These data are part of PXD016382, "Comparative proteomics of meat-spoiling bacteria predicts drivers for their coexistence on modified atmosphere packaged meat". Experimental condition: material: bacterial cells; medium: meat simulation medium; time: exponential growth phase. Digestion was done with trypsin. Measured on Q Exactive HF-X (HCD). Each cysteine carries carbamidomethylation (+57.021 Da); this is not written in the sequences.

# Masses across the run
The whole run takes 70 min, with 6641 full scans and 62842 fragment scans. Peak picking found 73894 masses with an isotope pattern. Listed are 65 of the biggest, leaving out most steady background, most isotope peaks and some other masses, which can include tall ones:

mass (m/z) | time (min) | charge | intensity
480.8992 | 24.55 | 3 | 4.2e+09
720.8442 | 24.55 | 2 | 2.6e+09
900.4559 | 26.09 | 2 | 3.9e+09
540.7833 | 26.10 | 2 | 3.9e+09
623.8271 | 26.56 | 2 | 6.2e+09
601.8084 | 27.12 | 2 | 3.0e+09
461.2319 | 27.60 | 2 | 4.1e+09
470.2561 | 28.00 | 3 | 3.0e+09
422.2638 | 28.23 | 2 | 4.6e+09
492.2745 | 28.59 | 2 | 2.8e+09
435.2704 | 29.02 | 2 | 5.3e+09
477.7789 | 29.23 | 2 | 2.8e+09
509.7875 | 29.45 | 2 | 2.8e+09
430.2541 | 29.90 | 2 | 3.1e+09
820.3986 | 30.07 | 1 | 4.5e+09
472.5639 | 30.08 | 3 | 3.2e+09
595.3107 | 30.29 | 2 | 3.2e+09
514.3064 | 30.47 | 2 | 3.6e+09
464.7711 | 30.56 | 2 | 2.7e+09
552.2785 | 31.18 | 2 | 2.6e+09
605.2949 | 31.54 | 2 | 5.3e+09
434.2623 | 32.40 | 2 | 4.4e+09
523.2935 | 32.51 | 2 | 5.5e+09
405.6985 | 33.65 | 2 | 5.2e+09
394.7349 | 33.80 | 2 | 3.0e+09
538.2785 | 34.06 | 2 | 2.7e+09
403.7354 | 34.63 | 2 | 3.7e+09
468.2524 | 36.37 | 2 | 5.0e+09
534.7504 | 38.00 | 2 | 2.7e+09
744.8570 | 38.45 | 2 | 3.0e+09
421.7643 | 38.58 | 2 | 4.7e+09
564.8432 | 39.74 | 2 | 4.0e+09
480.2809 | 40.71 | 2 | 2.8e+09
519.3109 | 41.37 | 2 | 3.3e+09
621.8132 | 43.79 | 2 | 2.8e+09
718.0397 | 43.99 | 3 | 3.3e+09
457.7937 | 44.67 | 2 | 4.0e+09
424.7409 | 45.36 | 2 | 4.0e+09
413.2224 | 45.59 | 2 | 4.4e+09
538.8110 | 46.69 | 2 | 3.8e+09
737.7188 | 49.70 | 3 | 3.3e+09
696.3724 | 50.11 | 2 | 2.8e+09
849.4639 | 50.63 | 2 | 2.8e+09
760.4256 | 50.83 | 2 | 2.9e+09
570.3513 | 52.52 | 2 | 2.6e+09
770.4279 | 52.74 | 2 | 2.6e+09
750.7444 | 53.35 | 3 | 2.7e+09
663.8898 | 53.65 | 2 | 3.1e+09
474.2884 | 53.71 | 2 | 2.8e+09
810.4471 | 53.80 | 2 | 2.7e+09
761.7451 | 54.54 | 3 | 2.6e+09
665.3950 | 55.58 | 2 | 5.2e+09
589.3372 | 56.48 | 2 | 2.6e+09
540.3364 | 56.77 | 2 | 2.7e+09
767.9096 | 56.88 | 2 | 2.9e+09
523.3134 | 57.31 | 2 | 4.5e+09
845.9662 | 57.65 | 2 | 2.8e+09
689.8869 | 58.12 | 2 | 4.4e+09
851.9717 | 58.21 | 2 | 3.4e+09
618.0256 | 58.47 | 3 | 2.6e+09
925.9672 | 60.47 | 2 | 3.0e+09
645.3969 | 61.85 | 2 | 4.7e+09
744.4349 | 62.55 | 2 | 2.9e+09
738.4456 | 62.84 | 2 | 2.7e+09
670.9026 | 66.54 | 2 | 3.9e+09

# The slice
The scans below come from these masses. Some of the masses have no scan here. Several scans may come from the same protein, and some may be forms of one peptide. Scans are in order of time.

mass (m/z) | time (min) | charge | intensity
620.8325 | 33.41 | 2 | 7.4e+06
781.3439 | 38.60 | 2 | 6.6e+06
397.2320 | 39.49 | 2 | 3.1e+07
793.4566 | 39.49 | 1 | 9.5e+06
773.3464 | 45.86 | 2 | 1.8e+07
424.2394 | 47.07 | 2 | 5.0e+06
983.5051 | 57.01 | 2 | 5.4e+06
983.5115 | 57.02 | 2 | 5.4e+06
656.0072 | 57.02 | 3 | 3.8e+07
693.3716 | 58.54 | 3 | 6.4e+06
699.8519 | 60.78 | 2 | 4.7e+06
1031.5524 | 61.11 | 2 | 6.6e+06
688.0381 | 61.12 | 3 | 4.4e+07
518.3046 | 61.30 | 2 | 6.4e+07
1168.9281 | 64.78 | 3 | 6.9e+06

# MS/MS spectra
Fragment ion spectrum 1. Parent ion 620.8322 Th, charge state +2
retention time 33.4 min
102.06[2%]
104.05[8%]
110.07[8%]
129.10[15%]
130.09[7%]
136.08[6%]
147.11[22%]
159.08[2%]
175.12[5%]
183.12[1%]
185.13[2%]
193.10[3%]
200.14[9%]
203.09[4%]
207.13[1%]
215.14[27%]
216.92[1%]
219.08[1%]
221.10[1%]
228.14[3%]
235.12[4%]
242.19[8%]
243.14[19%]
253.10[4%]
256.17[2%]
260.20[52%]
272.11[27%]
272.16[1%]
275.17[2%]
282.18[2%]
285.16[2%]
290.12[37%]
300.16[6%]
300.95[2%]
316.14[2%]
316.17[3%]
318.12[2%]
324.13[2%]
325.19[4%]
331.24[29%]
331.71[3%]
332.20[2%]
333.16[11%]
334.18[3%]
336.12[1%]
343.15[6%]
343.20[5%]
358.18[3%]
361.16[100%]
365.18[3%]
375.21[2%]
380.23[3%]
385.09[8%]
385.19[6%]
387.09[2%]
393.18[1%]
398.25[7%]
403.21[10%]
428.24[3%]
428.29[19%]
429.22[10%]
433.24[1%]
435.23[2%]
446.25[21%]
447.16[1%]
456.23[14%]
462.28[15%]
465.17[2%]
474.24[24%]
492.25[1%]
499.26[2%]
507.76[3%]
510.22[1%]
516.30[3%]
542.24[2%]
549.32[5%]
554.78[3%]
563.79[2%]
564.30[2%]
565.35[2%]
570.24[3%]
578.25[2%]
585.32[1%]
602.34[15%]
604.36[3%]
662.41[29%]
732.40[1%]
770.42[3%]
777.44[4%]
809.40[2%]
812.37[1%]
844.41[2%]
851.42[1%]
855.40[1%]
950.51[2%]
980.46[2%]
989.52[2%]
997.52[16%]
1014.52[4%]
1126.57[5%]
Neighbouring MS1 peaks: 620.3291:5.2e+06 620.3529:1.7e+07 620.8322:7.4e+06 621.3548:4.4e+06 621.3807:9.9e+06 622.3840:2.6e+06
Candidate: IEGYDPHPAIK isolated at M+1
Posterior probability: 0.99
From: Thymidylate synthase (thyA, A0AAW9JVE3)
Fragment annotation: [(102.06, "immonium E"), (110.07, "immonium H"), (129.10, "y1-H2O"), (130.09, "y1-NH3"), (136.08, "immonium Y"), (147.11, "y1"), (215.14, "a2"), (242.19, "y2-H2O"), (243.14, "b2"), (260.20, "y2"), (272.16, "a3"), (282.18, "int(PAI)"), (300.16, "b3"), (331.24, "y3"), (331.71, "y6++"), (336.12, "int(GYD)"), (428.29, "y4"), (465.17, "int(EGYD)"), (499.26, "y9++"), (516.30, "int(PHPAI)"), (554.78, "y10-H2O++"), (563.79, "y10++"), (565.35, "y5"), (578.25, "b5"), (662.41, "y6"), (777.44, "y7"), (812.37, "b7"), (980.46, "b9"), (997.52, "y9"), (1126.57, "y10")]

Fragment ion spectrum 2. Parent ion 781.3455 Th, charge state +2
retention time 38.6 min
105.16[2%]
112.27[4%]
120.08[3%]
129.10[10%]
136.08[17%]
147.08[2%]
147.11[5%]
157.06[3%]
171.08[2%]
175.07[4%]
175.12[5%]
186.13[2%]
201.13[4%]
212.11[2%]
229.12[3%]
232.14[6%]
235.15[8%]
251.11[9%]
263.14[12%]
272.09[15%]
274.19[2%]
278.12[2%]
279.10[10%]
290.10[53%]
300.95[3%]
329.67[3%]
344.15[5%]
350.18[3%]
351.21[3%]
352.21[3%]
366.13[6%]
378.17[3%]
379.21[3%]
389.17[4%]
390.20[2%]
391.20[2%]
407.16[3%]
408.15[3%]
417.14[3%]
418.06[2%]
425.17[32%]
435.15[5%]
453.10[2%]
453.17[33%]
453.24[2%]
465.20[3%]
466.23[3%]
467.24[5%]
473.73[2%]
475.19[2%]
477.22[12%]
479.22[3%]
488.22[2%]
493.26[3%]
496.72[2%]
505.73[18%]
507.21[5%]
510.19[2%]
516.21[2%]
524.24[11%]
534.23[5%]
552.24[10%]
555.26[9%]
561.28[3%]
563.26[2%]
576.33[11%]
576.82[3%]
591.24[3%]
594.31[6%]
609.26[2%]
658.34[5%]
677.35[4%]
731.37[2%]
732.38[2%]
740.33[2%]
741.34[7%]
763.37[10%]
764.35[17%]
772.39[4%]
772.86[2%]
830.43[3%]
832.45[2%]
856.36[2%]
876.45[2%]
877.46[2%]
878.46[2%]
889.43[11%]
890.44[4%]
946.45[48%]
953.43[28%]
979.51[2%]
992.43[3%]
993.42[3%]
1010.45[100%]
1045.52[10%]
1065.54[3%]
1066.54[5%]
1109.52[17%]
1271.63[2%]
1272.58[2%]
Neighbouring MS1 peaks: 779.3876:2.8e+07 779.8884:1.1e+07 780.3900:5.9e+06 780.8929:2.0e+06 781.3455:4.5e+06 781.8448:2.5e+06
Candidate: SSDYVGPDM(ox)TNFGR
Posterior probability: 0.99
From: Thymidylate synthase (thyA, A0AAW9JVE3)
Fragment annotation: [(120.08, "immonium F"), (136.08, "immonium Y"), (147.08, "a2"), (157.06, "b2-H2O"), (175.07, "b2"), (175.12, "y1"), (232.14, "y2"), (235.15, "int(YV-CO)"), (251.11, "int(DY-CO)"), (263.14, "int(YV)"), (272.09, "b3-H2O"), (279.10, "int(DY)"), (290.10, "b3"), (366.13, "int(SDY)"), (378.17, "int(DYV)"), (379.21, "y3"), (425.17, "a4"), (435.15, "b4-H2O"), (453.17, "b4"), (465.20, "int(SDYV)"), (473.73, "y9-CH4SO++"), (477.22, "y8++"), (493.26, "y4"), (496.72, "y9-H2O++"), (505.73, "y9++"), (524.24, "a5"), (534.23, "b5-H2O"), (552.24, "b5"), (555.26, "y10++"), (591.24, "b6-H2O"), (609.26, "b6"), (741.34, "y6"), (889.43, "y8-CH4SO"), (946.45, "y9-CH4SO"), (953.43, "y8"), (992.43, "y9-H2O"), (993.42, "y9-NH3"), (1010.45, "y9"), (1045.52, "y10-CH4SO"), (1109.52, "y10"), (1272.58, "y11")]

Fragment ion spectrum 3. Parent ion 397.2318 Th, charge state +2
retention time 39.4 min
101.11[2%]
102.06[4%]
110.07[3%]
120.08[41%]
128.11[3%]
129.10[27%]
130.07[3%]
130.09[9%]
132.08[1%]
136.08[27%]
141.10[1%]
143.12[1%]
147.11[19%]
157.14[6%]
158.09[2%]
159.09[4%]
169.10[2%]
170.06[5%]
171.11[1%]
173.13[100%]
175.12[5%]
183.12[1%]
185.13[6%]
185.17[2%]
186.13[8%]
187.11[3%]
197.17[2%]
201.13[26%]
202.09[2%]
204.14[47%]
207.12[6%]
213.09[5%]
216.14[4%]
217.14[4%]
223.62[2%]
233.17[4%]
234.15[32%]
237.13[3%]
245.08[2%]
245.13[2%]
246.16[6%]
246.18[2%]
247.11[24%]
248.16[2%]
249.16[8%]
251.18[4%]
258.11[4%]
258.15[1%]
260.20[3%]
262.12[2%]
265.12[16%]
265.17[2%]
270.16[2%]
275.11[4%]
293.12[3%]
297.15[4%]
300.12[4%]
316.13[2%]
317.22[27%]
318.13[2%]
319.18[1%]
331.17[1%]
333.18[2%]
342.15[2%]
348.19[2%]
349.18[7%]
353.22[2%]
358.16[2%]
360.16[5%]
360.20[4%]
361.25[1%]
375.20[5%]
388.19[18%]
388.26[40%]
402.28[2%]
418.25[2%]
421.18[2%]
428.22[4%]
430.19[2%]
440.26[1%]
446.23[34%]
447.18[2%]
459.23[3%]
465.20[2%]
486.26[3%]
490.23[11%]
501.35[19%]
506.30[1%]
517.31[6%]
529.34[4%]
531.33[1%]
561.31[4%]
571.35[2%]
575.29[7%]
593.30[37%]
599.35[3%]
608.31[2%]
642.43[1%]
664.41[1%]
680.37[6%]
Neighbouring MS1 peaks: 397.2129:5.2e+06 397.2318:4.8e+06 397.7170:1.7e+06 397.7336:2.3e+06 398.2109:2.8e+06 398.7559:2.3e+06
Candidate: EYLALGK
Posterior probability: 0.99
From: Thymidylate synthase (thyA, A0AAW9JVE3)
Fragment annotation: [(101.11, "immonium K"), (102.06, "a1"), (129.10, "y1-H2O"), (130.09, "y1-NH3"), (136.08, "immonium Y"), (147.11, "y1"), (186.13, "y2-H2O"), (187.11, "y2-NH3"), (204.14, "y2"), (251.18, "y5++"), (265.12, "a2"), (275.11, "b2-H2O"), (293.12, "b2"), (317.22, "y3"), (348.19, "int(YLA)"), (388.19, "b3-H2O"), (388.26, "y4"), (459.23, "b4-H2O"), (501.35, "y5"), (664.41, "y6")]

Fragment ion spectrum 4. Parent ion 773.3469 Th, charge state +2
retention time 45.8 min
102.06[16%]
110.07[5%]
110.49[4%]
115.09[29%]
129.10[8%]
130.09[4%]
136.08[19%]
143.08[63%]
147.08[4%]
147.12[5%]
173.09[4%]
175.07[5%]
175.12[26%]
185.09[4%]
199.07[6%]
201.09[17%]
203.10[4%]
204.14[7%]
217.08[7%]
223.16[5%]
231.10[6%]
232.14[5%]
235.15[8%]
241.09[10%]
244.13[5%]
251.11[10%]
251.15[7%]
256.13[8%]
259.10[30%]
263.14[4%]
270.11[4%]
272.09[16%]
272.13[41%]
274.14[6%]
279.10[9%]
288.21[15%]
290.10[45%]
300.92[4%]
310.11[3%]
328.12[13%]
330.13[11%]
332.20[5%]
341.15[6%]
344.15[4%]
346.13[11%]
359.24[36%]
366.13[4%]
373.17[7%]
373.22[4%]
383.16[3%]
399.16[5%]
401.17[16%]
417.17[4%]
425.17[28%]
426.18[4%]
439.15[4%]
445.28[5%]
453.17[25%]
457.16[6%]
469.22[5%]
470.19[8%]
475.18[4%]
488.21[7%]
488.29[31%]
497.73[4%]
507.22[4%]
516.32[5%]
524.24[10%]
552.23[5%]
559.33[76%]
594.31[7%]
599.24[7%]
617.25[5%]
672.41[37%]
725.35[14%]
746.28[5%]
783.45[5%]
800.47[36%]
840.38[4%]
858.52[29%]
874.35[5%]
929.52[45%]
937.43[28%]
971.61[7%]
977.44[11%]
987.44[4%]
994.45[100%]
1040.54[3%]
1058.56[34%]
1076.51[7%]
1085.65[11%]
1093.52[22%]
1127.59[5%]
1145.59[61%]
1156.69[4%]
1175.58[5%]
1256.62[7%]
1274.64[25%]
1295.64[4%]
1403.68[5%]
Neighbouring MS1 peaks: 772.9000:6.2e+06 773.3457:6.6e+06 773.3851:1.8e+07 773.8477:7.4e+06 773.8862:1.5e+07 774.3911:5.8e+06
Against scan 2, this peptide measures about 16.00 Da lighter. Recurring here: scan 2's b2, b3, b4, b5, y1 and y2. Shifted by that mass, divided by the ion's charge: scan 2's y6 to 725.35, y8 to 937.43, y8++ to 469.22, y9 to 994.45, y9++ to 497.73.
Candidate: SSDYVGPDMTNFGR
Posterior probability: 0.99
From: Thymidylate synthase (thyA, A0AAW9JVE3)
Fragment annotation: [(136.08, "immonium Y"), (147.08, "a2"), (175.07, "b2"), (175.12, "y1"), (232.14, "y2"), (270.11, "int(GPD)"), (272.09, "b3-H2O"), (290.10, "b3"), (366.13, "int(SDY)"), (425.17, "a4"), (453.17, "b4"), (469.22, "y8++"), (497.73, "y9++"), (524.24, "a5"), (552.23, "b5"), (594.31, "y5"), (725.35, "y6"), (840.38, "y7"), (937.43, "y8"), (994.45, "y9"), (1093.52, "y10")]
Probably mixed in: AAEESEEQIAEALR/2 at m/z 773.39, with b2 143.08, b3 272.13, y2 288.21, y3 359.24, b4 401.17, b5 488.21, y4 488.29, y5 559.33, b6 617.25, y6 672.41, y7 800.47, y8 929.52, b9 987.44, y9 1058.56, y10 1145.59, y11 1274.64, y12 1403.68

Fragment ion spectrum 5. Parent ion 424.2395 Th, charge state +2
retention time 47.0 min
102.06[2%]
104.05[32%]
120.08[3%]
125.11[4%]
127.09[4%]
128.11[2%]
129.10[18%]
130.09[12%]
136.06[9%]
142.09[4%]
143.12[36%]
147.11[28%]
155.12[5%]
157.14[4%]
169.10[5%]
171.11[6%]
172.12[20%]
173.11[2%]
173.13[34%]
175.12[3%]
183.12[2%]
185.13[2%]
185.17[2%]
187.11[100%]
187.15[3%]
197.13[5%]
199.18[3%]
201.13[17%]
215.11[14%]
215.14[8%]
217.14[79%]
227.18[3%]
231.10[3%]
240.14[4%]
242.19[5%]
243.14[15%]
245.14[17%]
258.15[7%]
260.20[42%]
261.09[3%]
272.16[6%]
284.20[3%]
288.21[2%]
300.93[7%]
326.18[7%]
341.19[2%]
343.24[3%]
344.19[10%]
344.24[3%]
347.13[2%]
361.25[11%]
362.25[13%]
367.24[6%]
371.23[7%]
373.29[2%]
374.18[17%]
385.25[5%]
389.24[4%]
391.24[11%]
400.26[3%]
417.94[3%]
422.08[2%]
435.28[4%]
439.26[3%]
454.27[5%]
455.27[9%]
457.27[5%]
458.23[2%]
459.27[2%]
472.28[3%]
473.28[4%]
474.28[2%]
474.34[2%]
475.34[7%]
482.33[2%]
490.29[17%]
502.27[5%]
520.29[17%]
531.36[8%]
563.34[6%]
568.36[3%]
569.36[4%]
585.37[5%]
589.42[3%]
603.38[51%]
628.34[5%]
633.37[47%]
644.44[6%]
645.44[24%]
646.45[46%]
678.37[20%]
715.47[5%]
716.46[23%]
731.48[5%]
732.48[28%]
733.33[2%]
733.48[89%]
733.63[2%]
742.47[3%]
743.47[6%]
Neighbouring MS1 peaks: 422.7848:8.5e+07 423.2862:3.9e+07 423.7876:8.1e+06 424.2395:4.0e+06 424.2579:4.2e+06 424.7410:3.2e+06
Candidate: DVIEMIK
Posterior probability: 0.80
From: Thymidylate synthase (thyA, A0AAW9JVE3), if the peptide is right
Fragment annotation: [(102.06, "immonium E"), (104.05, "immonium M"), (129.10, "y1-H2O"), (130.09, "y1-NH3"), (147.11, "y1"), (187.11, "a2"), (215.11, "b2"), (242.19, "y2-H2O"), (260.20, "y2"), (374.18, "int(IEM)"), (391.24, "y3"), (502.27, "y4-H2O"), (520.29, "y4"), (633.37, "y5")]
Probably mixed in: LSGLITIK/2 at m/z 422.78, with b2 201.13, b3 258.15, y3 361.25, b4 371.23, b6 585.37, y6 644.44, y7 731.48

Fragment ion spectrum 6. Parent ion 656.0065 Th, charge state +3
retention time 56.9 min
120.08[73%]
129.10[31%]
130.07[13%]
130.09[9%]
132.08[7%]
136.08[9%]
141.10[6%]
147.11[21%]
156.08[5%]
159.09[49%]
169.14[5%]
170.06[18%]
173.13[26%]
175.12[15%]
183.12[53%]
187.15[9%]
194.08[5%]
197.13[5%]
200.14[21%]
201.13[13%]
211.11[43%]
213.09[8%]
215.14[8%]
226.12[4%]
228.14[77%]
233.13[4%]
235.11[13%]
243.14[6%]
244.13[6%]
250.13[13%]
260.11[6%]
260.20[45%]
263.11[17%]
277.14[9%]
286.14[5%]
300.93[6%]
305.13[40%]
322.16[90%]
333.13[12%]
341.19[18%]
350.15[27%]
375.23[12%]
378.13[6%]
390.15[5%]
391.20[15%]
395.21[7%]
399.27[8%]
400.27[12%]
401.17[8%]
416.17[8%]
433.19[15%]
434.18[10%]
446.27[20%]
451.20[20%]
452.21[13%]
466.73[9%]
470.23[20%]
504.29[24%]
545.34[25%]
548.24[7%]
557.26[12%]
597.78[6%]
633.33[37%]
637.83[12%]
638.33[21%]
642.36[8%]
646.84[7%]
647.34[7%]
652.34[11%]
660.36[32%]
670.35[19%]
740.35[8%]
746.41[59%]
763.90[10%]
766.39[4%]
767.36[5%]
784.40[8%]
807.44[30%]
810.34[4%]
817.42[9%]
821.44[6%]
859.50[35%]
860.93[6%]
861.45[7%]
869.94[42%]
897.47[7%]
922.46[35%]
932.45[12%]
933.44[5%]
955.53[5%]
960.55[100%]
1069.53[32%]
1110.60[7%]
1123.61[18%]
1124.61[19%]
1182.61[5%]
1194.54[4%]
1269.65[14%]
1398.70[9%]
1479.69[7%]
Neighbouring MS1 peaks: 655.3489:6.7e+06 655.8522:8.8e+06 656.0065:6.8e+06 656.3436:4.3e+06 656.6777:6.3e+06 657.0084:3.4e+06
Candidate: LNPDKESIFDFDVADIK
Posterior probability: 0.99
From: Thymidylate synthase (thyA, A0AAW9JVE3)
Fragment annotation: [(120.08, "immonium F"), (129.10, "y1-H2O"), (130.09, "y1-NH3"), (147.11, "y1"), (200.14, "a2"), (211.11, "b2-NH3"), (228.14, "b2"), (260.20, "y2"), (286.14, "int(DVA)"), (341.19, "int(PDK)"), (375.23, "y3"), (378.13, "int(DFD)"), (395.21, "y7-H2O++"), (401.17, "int(DVAD)"), (446.27, "y4"), (470.23, "int(PDKE)"), (545.34, "y5"), (557.26, "int(PDKES)"), (642.36, "y6-H2O"), (660.36, "y6"), (670.35, "int(PDKESI)"), (763.90, "y13++"), (766.39, "b7-H2O"), (767.36, "b7-NH3"), (784.40, "b7"), (807.44, "y7"), (860.93, "y15-H2O++"), (869.94, "y15++"), (897.47, "b8"), (922.46, "y8"), (1069.53, "y9"), (1182.61, "y10"), (1269.65, "y11"), (1398.70, "y12")]

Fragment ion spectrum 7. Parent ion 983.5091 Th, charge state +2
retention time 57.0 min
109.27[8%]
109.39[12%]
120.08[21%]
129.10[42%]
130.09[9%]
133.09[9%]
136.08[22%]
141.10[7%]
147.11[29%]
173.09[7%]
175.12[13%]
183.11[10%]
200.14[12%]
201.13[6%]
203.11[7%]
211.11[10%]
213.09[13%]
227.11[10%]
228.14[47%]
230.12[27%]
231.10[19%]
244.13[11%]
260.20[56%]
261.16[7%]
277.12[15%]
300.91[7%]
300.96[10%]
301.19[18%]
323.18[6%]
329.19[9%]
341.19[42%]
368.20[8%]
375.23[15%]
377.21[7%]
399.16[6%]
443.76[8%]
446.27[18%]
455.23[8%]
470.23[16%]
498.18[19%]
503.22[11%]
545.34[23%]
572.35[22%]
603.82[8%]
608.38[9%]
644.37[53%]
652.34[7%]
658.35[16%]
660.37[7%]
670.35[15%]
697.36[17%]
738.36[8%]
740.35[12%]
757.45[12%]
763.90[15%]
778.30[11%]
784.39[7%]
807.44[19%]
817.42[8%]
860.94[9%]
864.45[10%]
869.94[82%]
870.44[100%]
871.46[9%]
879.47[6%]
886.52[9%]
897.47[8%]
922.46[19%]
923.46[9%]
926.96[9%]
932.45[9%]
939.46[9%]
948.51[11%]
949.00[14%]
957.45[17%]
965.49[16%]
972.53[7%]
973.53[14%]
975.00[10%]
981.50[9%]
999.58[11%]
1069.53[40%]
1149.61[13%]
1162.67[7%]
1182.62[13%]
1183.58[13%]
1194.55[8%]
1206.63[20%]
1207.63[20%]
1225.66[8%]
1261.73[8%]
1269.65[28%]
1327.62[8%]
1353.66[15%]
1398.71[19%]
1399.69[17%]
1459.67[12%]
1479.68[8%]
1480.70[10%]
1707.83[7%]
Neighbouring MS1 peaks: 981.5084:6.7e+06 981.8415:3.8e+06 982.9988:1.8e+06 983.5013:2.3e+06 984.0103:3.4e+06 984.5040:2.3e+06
The same neutral mass as scan 6, at another charge and at about the same time. The peaks in common include that scan's y7, y8, y9, y10, y11, y12, y13++ and y15++.
Candidate: LNPDKESIFDFDVADIK
Posterior probability: 0.99
From: Thymidylate synthase (thyA, A0AAW9JVE3)
Fragment annotation: [(120.08, "immonium F"), (129.10, "y1-H2O"), (130.09, "y1-NH3"), (147.11, "y1"), (200.14, "a2"), (211.11, "b2-NH3"), (228.14, "b2"), (260.20, "y2"), (341.19, "int(PDK)"), (375.23, "y3"), (446.27, "y4"), (470.23, "int(PDKE)"), (545.34, "y5"), (660.37, "y6"), (670.35, "int(PDKESI)"), (697.36, "b6"), (763.90, "y13++"), (784.39, "b7"), (807.44, "y7"), (860.94, "y15-H2O++"), (869.94, "y15++"), (870.44, "y15++ 13C"), (879.47, "b8-H2O"), (897.47, "b8"), (922.46, "y8"), (926.96, "y16++"), (975.00, "parent-NH3++"), (1069.53, "y9"), (1182.62, "y10"), (1269.65, "y11"), (1398.71, "y12")]

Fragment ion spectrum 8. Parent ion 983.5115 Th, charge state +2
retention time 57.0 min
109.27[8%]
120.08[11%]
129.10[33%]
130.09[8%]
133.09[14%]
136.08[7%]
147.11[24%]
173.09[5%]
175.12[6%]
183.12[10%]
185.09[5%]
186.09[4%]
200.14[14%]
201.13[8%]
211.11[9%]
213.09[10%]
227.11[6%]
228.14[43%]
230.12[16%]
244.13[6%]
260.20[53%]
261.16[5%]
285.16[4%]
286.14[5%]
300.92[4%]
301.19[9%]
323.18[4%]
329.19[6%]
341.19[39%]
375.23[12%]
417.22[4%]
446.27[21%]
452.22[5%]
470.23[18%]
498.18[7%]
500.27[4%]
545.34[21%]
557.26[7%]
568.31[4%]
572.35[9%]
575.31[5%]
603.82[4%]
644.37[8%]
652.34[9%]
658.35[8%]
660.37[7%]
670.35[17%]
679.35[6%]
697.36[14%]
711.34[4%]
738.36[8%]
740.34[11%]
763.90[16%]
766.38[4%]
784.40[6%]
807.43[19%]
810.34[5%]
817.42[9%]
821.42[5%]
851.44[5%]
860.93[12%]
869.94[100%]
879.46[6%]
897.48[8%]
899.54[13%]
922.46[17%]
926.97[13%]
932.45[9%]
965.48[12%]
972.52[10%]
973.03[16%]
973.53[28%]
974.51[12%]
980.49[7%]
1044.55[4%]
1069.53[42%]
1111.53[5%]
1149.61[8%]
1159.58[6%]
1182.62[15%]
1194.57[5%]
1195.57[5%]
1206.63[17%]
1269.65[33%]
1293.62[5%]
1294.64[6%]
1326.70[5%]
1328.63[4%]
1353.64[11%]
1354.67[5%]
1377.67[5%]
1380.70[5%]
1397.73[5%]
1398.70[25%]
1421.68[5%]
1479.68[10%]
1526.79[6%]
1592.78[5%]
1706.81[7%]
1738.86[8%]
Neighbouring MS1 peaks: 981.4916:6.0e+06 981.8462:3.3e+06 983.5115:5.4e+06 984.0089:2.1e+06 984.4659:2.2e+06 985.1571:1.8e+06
Same precursor as scan 7 and at about the same time. Recurring here: scan 7's y8, y9, y10, y11, y12, y13++, y15++ and y16++.
Candidate: LNPDKESIFDFDVADIK
Posterior probability: 0.99
From: Thymidylate synthase (thyA, A0AAW9JVE3)
Fragment annotation: [(120.08, "immonium F"), (129.10, "y1-H2O"), (130.09, "y1-NH3"), (147.11, "y1"), (183.12, "int(SI-H2O)"), (185.09, "int(PD-CO)"), (200.14, "a2"), (201.13, "int(SI)"), (211.11, "b2-NH3"), (213.09, "int(PD)"), (228.14, "b2"), (244.13, "int(DK)"), (260.20, "y2"), (286.14, "int(DVA)"), (341.19, "int(PDK)"), (375.23, "y3"), (446.27, "y4"), (470.23, "int(PDKE)"), (545.34, "y5"), (568.31, "b5"), (660.37, "y6"), (670.35, "int(PDKESI)"), (679.35, "b6-H2O"), (697.36, "b6"), (711.34, "b12++"), (763.90, "y13++"), (766.38, "b7-H2O"), (784.40, "b7"), (807.43, "y7"), (821.42, "y14++"), (860.93, "y15-H2O++"), (869.94, "y15++"), (879.46, "b8-H2O"), (897.48, "b8"), (922.46, "y8"), (926.97, "y16++"), (974.51, "parent-H2O++"), (1044.55, "b9"), (1069.53, "y9"), (1159.58, "b10"), (1182.62, "y10"), (1269.65, "y11"), (1380.70, "y12-H2O"), (1398.70, "y12"), (1421.68, "b12"), (1526.79, "y13"), (1706.81, "b15"), (1738.86, "y15")]

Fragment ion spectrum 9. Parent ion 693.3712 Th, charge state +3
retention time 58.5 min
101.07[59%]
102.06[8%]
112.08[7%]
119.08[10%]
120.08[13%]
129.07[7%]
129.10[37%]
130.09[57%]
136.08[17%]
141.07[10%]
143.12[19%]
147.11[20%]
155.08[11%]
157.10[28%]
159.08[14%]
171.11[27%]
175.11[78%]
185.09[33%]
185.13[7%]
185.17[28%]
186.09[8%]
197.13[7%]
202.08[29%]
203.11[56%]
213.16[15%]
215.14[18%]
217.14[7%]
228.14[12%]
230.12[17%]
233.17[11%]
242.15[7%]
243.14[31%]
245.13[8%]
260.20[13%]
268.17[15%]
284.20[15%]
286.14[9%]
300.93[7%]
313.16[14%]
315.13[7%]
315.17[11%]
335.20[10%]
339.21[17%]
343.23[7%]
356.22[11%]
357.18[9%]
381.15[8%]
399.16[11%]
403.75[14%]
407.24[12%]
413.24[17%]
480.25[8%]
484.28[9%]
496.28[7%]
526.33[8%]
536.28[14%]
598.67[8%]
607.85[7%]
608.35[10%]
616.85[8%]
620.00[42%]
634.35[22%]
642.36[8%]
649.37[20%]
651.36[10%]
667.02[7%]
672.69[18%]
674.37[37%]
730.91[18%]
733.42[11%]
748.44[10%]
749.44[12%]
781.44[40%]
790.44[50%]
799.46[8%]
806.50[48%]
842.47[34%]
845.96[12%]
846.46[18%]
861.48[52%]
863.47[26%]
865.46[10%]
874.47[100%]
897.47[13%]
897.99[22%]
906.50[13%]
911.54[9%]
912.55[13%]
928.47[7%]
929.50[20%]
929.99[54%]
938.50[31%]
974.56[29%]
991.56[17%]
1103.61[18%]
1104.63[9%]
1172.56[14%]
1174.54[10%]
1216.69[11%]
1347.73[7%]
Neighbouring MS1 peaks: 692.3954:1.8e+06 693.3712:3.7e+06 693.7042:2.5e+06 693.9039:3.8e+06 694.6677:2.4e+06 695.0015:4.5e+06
Candidate: TTQGETIDQLKDVIEM(ox)IK
Posterior probability: 0.99
From: Thymidylate synthase (thyA, A0AAW9JVE3)
Fragment annotation: [(101.07, "immonium Q"), (102.06, "immonium E"), (129.10, "y1-H2O"), (130.09, "y1-NH3"), (147.11, "y1"), (175.11, "a2"), (185.09, "b2-H2O"), (203.11, "b2"), (260.20, "y2"), (313.16, "b3-H2O"), (315.13, "int(QGE)"), (357.18, "int(IDQ)"), (407.24, "y3"), (496.28, "y8++"), (536.28, "y4"), (607.85, "y10-H2O++"), (608.35, "y10-NH3++"), (616.85, "y10++"), (649.37, "y5"), (674.37, "y11++"), (730.91, "y12++"), (748.44, "y6"), (749.44, "y13-CH4SO++"), (781.44, "y13++"), (799.46, "y7-CH4SO"), (842.47, "y15-CH4SO++"), (845.96, "y14++"), (846.46, "y14++ 13C"), (863.47, "y7"), (865.46, "y15-H2O++"), (874.47, "y15++"), (906.50, "y16-CH4SO++"), (929.50, "y16-H2O++"), (929.99, "y16-NH3++"), (938.50, "y16++"), (991.56, "y8"), (1347.73, "y11")]
Probably mixed in: AVLELAGVADITSK/2 at m/z 693.91, with b2 171.11, b3 284.20, y3 335.20, b4 413.24, b5 526.33, y6 634.35, y8 790.44, y9 861.48, y10 974.56, y11 1103.61, y12 1216.69

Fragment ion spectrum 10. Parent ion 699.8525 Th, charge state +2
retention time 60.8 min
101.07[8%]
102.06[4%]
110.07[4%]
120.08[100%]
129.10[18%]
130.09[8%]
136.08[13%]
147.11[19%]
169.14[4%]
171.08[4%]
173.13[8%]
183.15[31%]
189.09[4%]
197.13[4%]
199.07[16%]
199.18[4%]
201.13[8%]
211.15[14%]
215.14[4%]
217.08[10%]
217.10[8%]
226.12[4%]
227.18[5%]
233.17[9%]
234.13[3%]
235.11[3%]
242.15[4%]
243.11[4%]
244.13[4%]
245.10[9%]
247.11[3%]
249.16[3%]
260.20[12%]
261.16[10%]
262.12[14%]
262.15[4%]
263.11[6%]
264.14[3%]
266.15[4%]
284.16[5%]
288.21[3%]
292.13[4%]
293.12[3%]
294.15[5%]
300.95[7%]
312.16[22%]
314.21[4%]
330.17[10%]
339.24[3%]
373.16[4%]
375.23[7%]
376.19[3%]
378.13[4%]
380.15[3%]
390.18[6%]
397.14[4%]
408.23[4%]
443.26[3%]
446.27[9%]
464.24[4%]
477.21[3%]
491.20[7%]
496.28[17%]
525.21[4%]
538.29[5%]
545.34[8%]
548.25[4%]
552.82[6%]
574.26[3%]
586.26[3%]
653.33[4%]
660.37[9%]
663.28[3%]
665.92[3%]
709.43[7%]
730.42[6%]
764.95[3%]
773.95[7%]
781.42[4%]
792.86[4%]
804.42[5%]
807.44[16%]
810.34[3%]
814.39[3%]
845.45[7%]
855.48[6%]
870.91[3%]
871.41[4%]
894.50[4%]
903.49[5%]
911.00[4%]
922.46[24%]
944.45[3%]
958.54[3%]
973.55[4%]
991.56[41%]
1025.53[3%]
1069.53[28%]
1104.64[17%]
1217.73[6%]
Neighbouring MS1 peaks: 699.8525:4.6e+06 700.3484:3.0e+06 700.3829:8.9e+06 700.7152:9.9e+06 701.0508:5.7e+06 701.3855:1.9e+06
Compared with scan 6, the neutral mass is about 567.31 Da lighter. Shared peaks include that scan's y2, y3, y4, y5, y6, y7, y8 and y9. Moved by the same mass: that scan's b7 to 217.08 (b2 here), b8 to 330.17 (b3 here).
Candidate: ESIFDFDVADIK
Posterior probability: 0.99
From: Thymidylate synthase (thyA, A0AAW9JVE3)
Fragment annotation: [(102.06, "a1"), (120.08, "immonium F"), (129.10, "y1-H2O"), (130.09, "y1-NH3"), (147.11, "y1"), (189.09, "a2"), (199.07, "b2-H2O"), (217.08, "b2"), (260.20, "y2"), (312.16, "b3-H2O"), (330.17, "b3"), (375.23, "y3"), (376.19, "int(IFD)"), (378.13, "int(DFD)"), (446.27, "y4"), (477.21, "int(DFDV)"), (525.21, "int(FDFD)"), (545.34, "y5"), (574.26, "b5-H2O"), (660.37, "y6"), (807.44, "y7"), (922.46, "y8"), (1069.53, "y9")]
Probably mixed in: FNQYESLILPLKDYLDK/3 at m/z 700.38, with b3 390.18, y4 538.29, y5 653.33, y6 781.42, y7 894.50, y8 991.56, y9 1104.64, y10 1217.73

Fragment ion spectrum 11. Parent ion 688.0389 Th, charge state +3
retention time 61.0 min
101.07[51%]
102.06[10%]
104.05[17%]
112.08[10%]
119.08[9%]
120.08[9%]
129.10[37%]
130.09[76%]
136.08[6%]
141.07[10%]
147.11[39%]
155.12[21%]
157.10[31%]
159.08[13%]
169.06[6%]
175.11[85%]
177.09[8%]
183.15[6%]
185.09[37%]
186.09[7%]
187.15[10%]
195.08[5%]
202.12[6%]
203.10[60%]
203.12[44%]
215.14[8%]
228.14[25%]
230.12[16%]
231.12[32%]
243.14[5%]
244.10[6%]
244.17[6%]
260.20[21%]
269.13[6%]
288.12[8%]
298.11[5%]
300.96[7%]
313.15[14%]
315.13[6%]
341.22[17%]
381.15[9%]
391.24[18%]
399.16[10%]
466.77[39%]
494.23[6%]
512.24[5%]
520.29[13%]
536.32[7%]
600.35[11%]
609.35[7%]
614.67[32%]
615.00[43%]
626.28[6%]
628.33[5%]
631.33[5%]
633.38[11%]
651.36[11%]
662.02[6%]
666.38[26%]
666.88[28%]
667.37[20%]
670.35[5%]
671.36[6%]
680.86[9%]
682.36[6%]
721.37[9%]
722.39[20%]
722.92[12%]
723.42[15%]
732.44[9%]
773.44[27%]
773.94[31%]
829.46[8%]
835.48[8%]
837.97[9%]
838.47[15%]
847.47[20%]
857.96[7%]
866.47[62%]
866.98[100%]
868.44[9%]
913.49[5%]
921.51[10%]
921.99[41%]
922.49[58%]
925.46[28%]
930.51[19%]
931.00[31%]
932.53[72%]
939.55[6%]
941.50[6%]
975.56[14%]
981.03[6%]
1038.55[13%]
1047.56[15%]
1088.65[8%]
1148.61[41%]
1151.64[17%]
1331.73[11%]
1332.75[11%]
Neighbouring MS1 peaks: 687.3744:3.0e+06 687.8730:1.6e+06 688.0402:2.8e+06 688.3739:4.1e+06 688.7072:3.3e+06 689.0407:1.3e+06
Against scan 9, this peptide measures about 16.00 Da lighter. Shared peaks include scan 9's b2, y1 and y2. Shifted by that mass: scan 9's y3 to 391.24, y4 to 520.29, y5 to 633.38, y6 to 732.44, y7 to 847.47.
Candidate: TTQGETIDQLKDVIEMIK
Posterior probability: 0.99
From: Thymidylate synthase (thyA, A0AAW9JVE3)
Fragment annotation: [(101.07, "immonium Q"), (102.06, "immonium E"), (104.05, "immonium M"), (129.10, "y1-H2O"), (130.09, "y1-NH3"), (147.11, "y1"), (175.11, "a2"), (185.09, "b2-H2O"), (203.10, "b2"), (260.20, "y2"), (313.15, "b3-H2O"), (315.13, "int(QGE)"), (391.24, "y3"), (520.29, "y4"), (536.32, "y9-NH3++"), (600.35, "y10-NH3++"), (633.38, "y5"), (666.38, "y11++"), (666.88, "y11++ 13C"), (682.36, "parent-NH3+++"), (722.92, "y12++"), (723.42, "y12++ 13C"), (732.44, "y6"), (773.44, "y13++"), (773.94, "y13++ 13C"), (829.46, "y7-H2O"), (837.97, "y14++"), (838.47, "y14++ 13C"), (847.47, "y7"), (857.96, "y15-NH3++"), (866.47, "y15++"), (866.98, "y15++ 13C"), (921.99, "y16-NH3++"), (922.49, "y16-NH3++ 13C"), (930.51, "y16++"), (975.56, "y8"), (981.03, "y17++"), (1088.65, "y9"), (1331.73, "y11"), (1332.75, "y11 13C")]

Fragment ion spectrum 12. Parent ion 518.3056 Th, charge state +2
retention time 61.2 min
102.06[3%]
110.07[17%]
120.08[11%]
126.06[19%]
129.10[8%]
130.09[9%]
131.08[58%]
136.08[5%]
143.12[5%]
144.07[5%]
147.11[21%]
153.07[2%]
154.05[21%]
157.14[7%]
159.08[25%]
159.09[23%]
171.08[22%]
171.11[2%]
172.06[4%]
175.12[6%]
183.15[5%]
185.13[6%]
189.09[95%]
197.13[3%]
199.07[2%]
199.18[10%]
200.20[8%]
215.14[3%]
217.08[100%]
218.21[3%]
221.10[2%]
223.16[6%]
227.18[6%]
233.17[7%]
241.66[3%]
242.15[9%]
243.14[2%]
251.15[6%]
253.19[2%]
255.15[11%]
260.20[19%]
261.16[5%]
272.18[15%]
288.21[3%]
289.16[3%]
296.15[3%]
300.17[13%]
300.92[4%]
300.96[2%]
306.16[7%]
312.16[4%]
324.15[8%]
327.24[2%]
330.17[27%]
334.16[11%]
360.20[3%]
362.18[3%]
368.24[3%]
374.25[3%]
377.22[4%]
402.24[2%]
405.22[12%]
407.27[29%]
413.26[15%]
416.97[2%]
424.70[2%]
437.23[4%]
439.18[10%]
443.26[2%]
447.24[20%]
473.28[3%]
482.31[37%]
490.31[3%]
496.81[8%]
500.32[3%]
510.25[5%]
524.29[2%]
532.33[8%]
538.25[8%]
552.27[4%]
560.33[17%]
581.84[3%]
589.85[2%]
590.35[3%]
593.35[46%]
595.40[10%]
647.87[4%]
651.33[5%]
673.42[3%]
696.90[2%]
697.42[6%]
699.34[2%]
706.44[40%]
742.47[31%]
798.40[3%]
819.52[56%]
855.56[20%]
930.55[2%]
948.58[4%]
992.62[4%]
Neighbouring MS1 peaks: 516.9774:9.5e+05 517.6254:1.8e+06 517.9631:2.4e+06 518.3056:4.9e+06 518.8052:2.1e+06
Candidate: SELLWFIK
Posterior probability: 0.85
Runners-up: SELLWFLK, probability 0.15
Mass alone cannot separate the I and L versions.
From: Thymidylate synthase (thyA, A0AAW9JVE3)
Fragment annotation for the leading candidate: [(102.06, "immonium E"), (120.08, "immonium F"), (129.10, "y1-H2O"), (130.09, "y1-NH3"), (147.11, "y1"), (159.09, "immonium W"), (189.09, "a2"), (199.07, "b2-H2O"), (199.18, "int(LL-CO)"), (215.14, "int(EL-CO)"), (217.08, "b2"), (227.18, "int(LL)"), (233.17, "int(FI-CO)"), (243.14, "int(EL)"), (260.20, "y2"), (261.16, "int(FI)"), (300.17, "int(LW)"), (306.16, "int(WF-CO)"), (312.16, "b3-H2O"), (330.17, "b3"), (334.16, "int(WF)"), (407.27, "y3"), (413.26, "int(LLW)"), (443.26, "b4"), (447.24, "int(LWF)"), (560.33, "int(LLWF)"), (593.35, "y4"), (706.44, "y5"), (819.52, "y6"), (930.55, "y7-H2O"), (948.58, "y7")]

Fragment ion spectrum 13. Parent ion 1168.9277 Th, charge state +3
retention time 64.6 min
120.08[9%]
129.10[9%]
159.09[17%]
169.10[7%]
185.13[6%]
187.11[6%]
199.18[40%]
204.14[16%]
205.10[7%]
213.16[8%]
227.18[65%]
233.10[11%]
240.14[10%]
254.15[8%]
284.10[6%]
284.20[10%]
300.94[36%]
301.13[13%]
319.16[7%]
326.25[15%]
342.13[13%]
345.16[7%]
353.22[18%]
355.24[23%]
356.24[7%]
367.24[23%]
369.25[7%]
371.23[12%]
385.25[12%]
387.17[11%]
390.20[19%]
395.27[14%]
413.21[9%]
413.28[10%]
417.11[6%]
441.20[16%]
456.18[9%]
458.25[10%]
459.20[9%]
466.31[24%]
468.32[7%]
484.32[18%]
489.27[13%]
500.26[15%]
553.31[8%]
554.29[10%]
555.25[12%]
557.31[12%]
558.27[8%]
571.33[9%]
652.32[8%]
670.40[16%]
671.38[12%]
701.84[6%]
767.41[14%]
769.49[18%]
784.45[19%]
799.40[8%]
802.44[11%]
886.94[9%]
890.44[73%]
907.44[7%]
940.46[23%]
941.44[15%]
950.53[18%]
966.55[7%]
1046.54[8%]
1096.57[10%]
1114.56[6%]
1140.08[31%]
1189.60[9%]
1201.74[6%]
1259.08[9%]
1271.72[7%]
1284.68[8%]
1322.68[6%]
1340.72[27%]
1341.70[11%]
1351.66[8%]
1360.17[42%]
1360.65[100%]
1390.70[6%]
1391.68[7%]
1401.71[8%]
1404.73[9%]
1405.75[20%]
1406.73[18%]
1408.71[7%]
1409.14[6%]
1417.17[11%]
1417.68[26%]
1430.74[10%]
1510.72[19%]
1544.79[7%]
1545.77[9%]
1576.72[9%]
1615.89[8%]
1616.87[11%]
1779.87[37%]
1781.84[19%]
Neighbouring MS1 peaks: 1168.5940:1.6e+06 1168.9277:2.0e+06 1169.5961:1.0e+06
Candidate: LIVSAWNPEDVPSMALPPCHTLFQFYVADGK isolated at M+2
Posterior probability: 0.75
Runners-up: LIVSAWN(deam)PEDVPSMALPPCHTLFQFYVADGK isolated at M+1, probability 0.20
Deamidation and a 13C precursor both add about 1 Da.
From: Thymidylate synthase (thyA, A0AAW9JVE3)
Fragment annotation for the leading candidate: [(120.08, "immonium F"), (129.10, "y1-H2O"), (159.09, "immonium W"), (187.11, "y2-NH3"), (199.18, "a2"), (204.14, "y2"), (227.18, "b2"), (319.16, "y3"), (326.25, "b3"), (342.13, "int(PED)"), (345.16, "int(SAW)"), (371.23, "int(IVSA)"), (387.17, "int(PSMA)"), (390.20, "y4"), (395.27, "b4-H2O"), (413.28, "b4"), (441.20, "int(PEDV)"), (456.18, "int(NPED)"), (459.20, "int(SAWN)"), (466.31, "b5-H2O"), (484.32, "b5"), (489.27, "y5"), (500.26, "int(PSMAL)"), (652.32, "y6"), (670.40, "b6"), (767.41, "b7-NH3"), (784.45, "b7"), (799.40, "y7"), (890.44, "y15++"), (1140.08, "y20++"), (1189.60, "y21++"), (1351.66, "y24-NH3++"), (1360.17, "y24++"), (1390.70, "b13-H2O"), (1391.68, "b13-NH3"), (1408.71, "b13"), (1417.17, "y25++"), (1417.68, "b25-NH3++"), (1779.87, "y15")]

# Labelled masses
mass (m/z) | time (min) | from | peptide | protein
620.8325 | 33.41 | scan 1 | IEGYDPHPAIK isolated at M+1 | thyA
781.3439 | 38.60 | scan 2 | SSDYVGPDM(ox)TNFGR | thyA
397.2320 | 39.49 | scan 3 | EYLALGK | thyA
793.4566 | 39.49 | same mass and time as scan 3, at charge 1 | EYLALGK | thyA
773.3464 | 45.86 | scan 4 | SSDYVGPDMTNFGR | thyA
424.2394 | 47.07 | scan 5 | DVIEMIK (uncertain) | thyA, if the peptide is right
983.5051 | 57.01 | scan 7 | LNPDKESIFDFDVADIK | thyA
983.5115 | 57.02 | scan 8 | LNPDKESIFDFDVADIK | thyA
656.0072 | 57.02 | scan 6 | LNPDKESIFDFDVADIK | thyA
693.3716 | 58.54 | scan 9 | TTQGETIDQLKDVIEM(ox)IK | thyA
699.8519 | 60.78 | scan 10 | ESIFDFDVADIK | thyA
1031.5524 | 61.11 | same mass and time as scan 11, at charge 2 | TTQGETIDQLKDVIEMIK | thyA
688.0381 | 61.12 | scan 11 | TTQGETIDQLKDVIEMIK | thyA
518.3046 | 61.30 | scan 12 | SELLWFIK | thyA
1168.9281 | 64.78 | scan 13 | LIVSAWNPEDVPSMALPPCHTLFQFYVADGK isolated at M+2 (uncertain) | thyA

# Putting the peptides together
- Scans 1, 2, 3, 4, 6, 7, 8, 9, 10, 11, 12 and 13: 8 peptides of Thymidylate synthase (thyA, A0AAW9JVE3). These scans cover residues 4-10, 58-65, 92-105, 154-171, 179-209 and 283-310 of its 315 residues. Scan 5 may belong here too.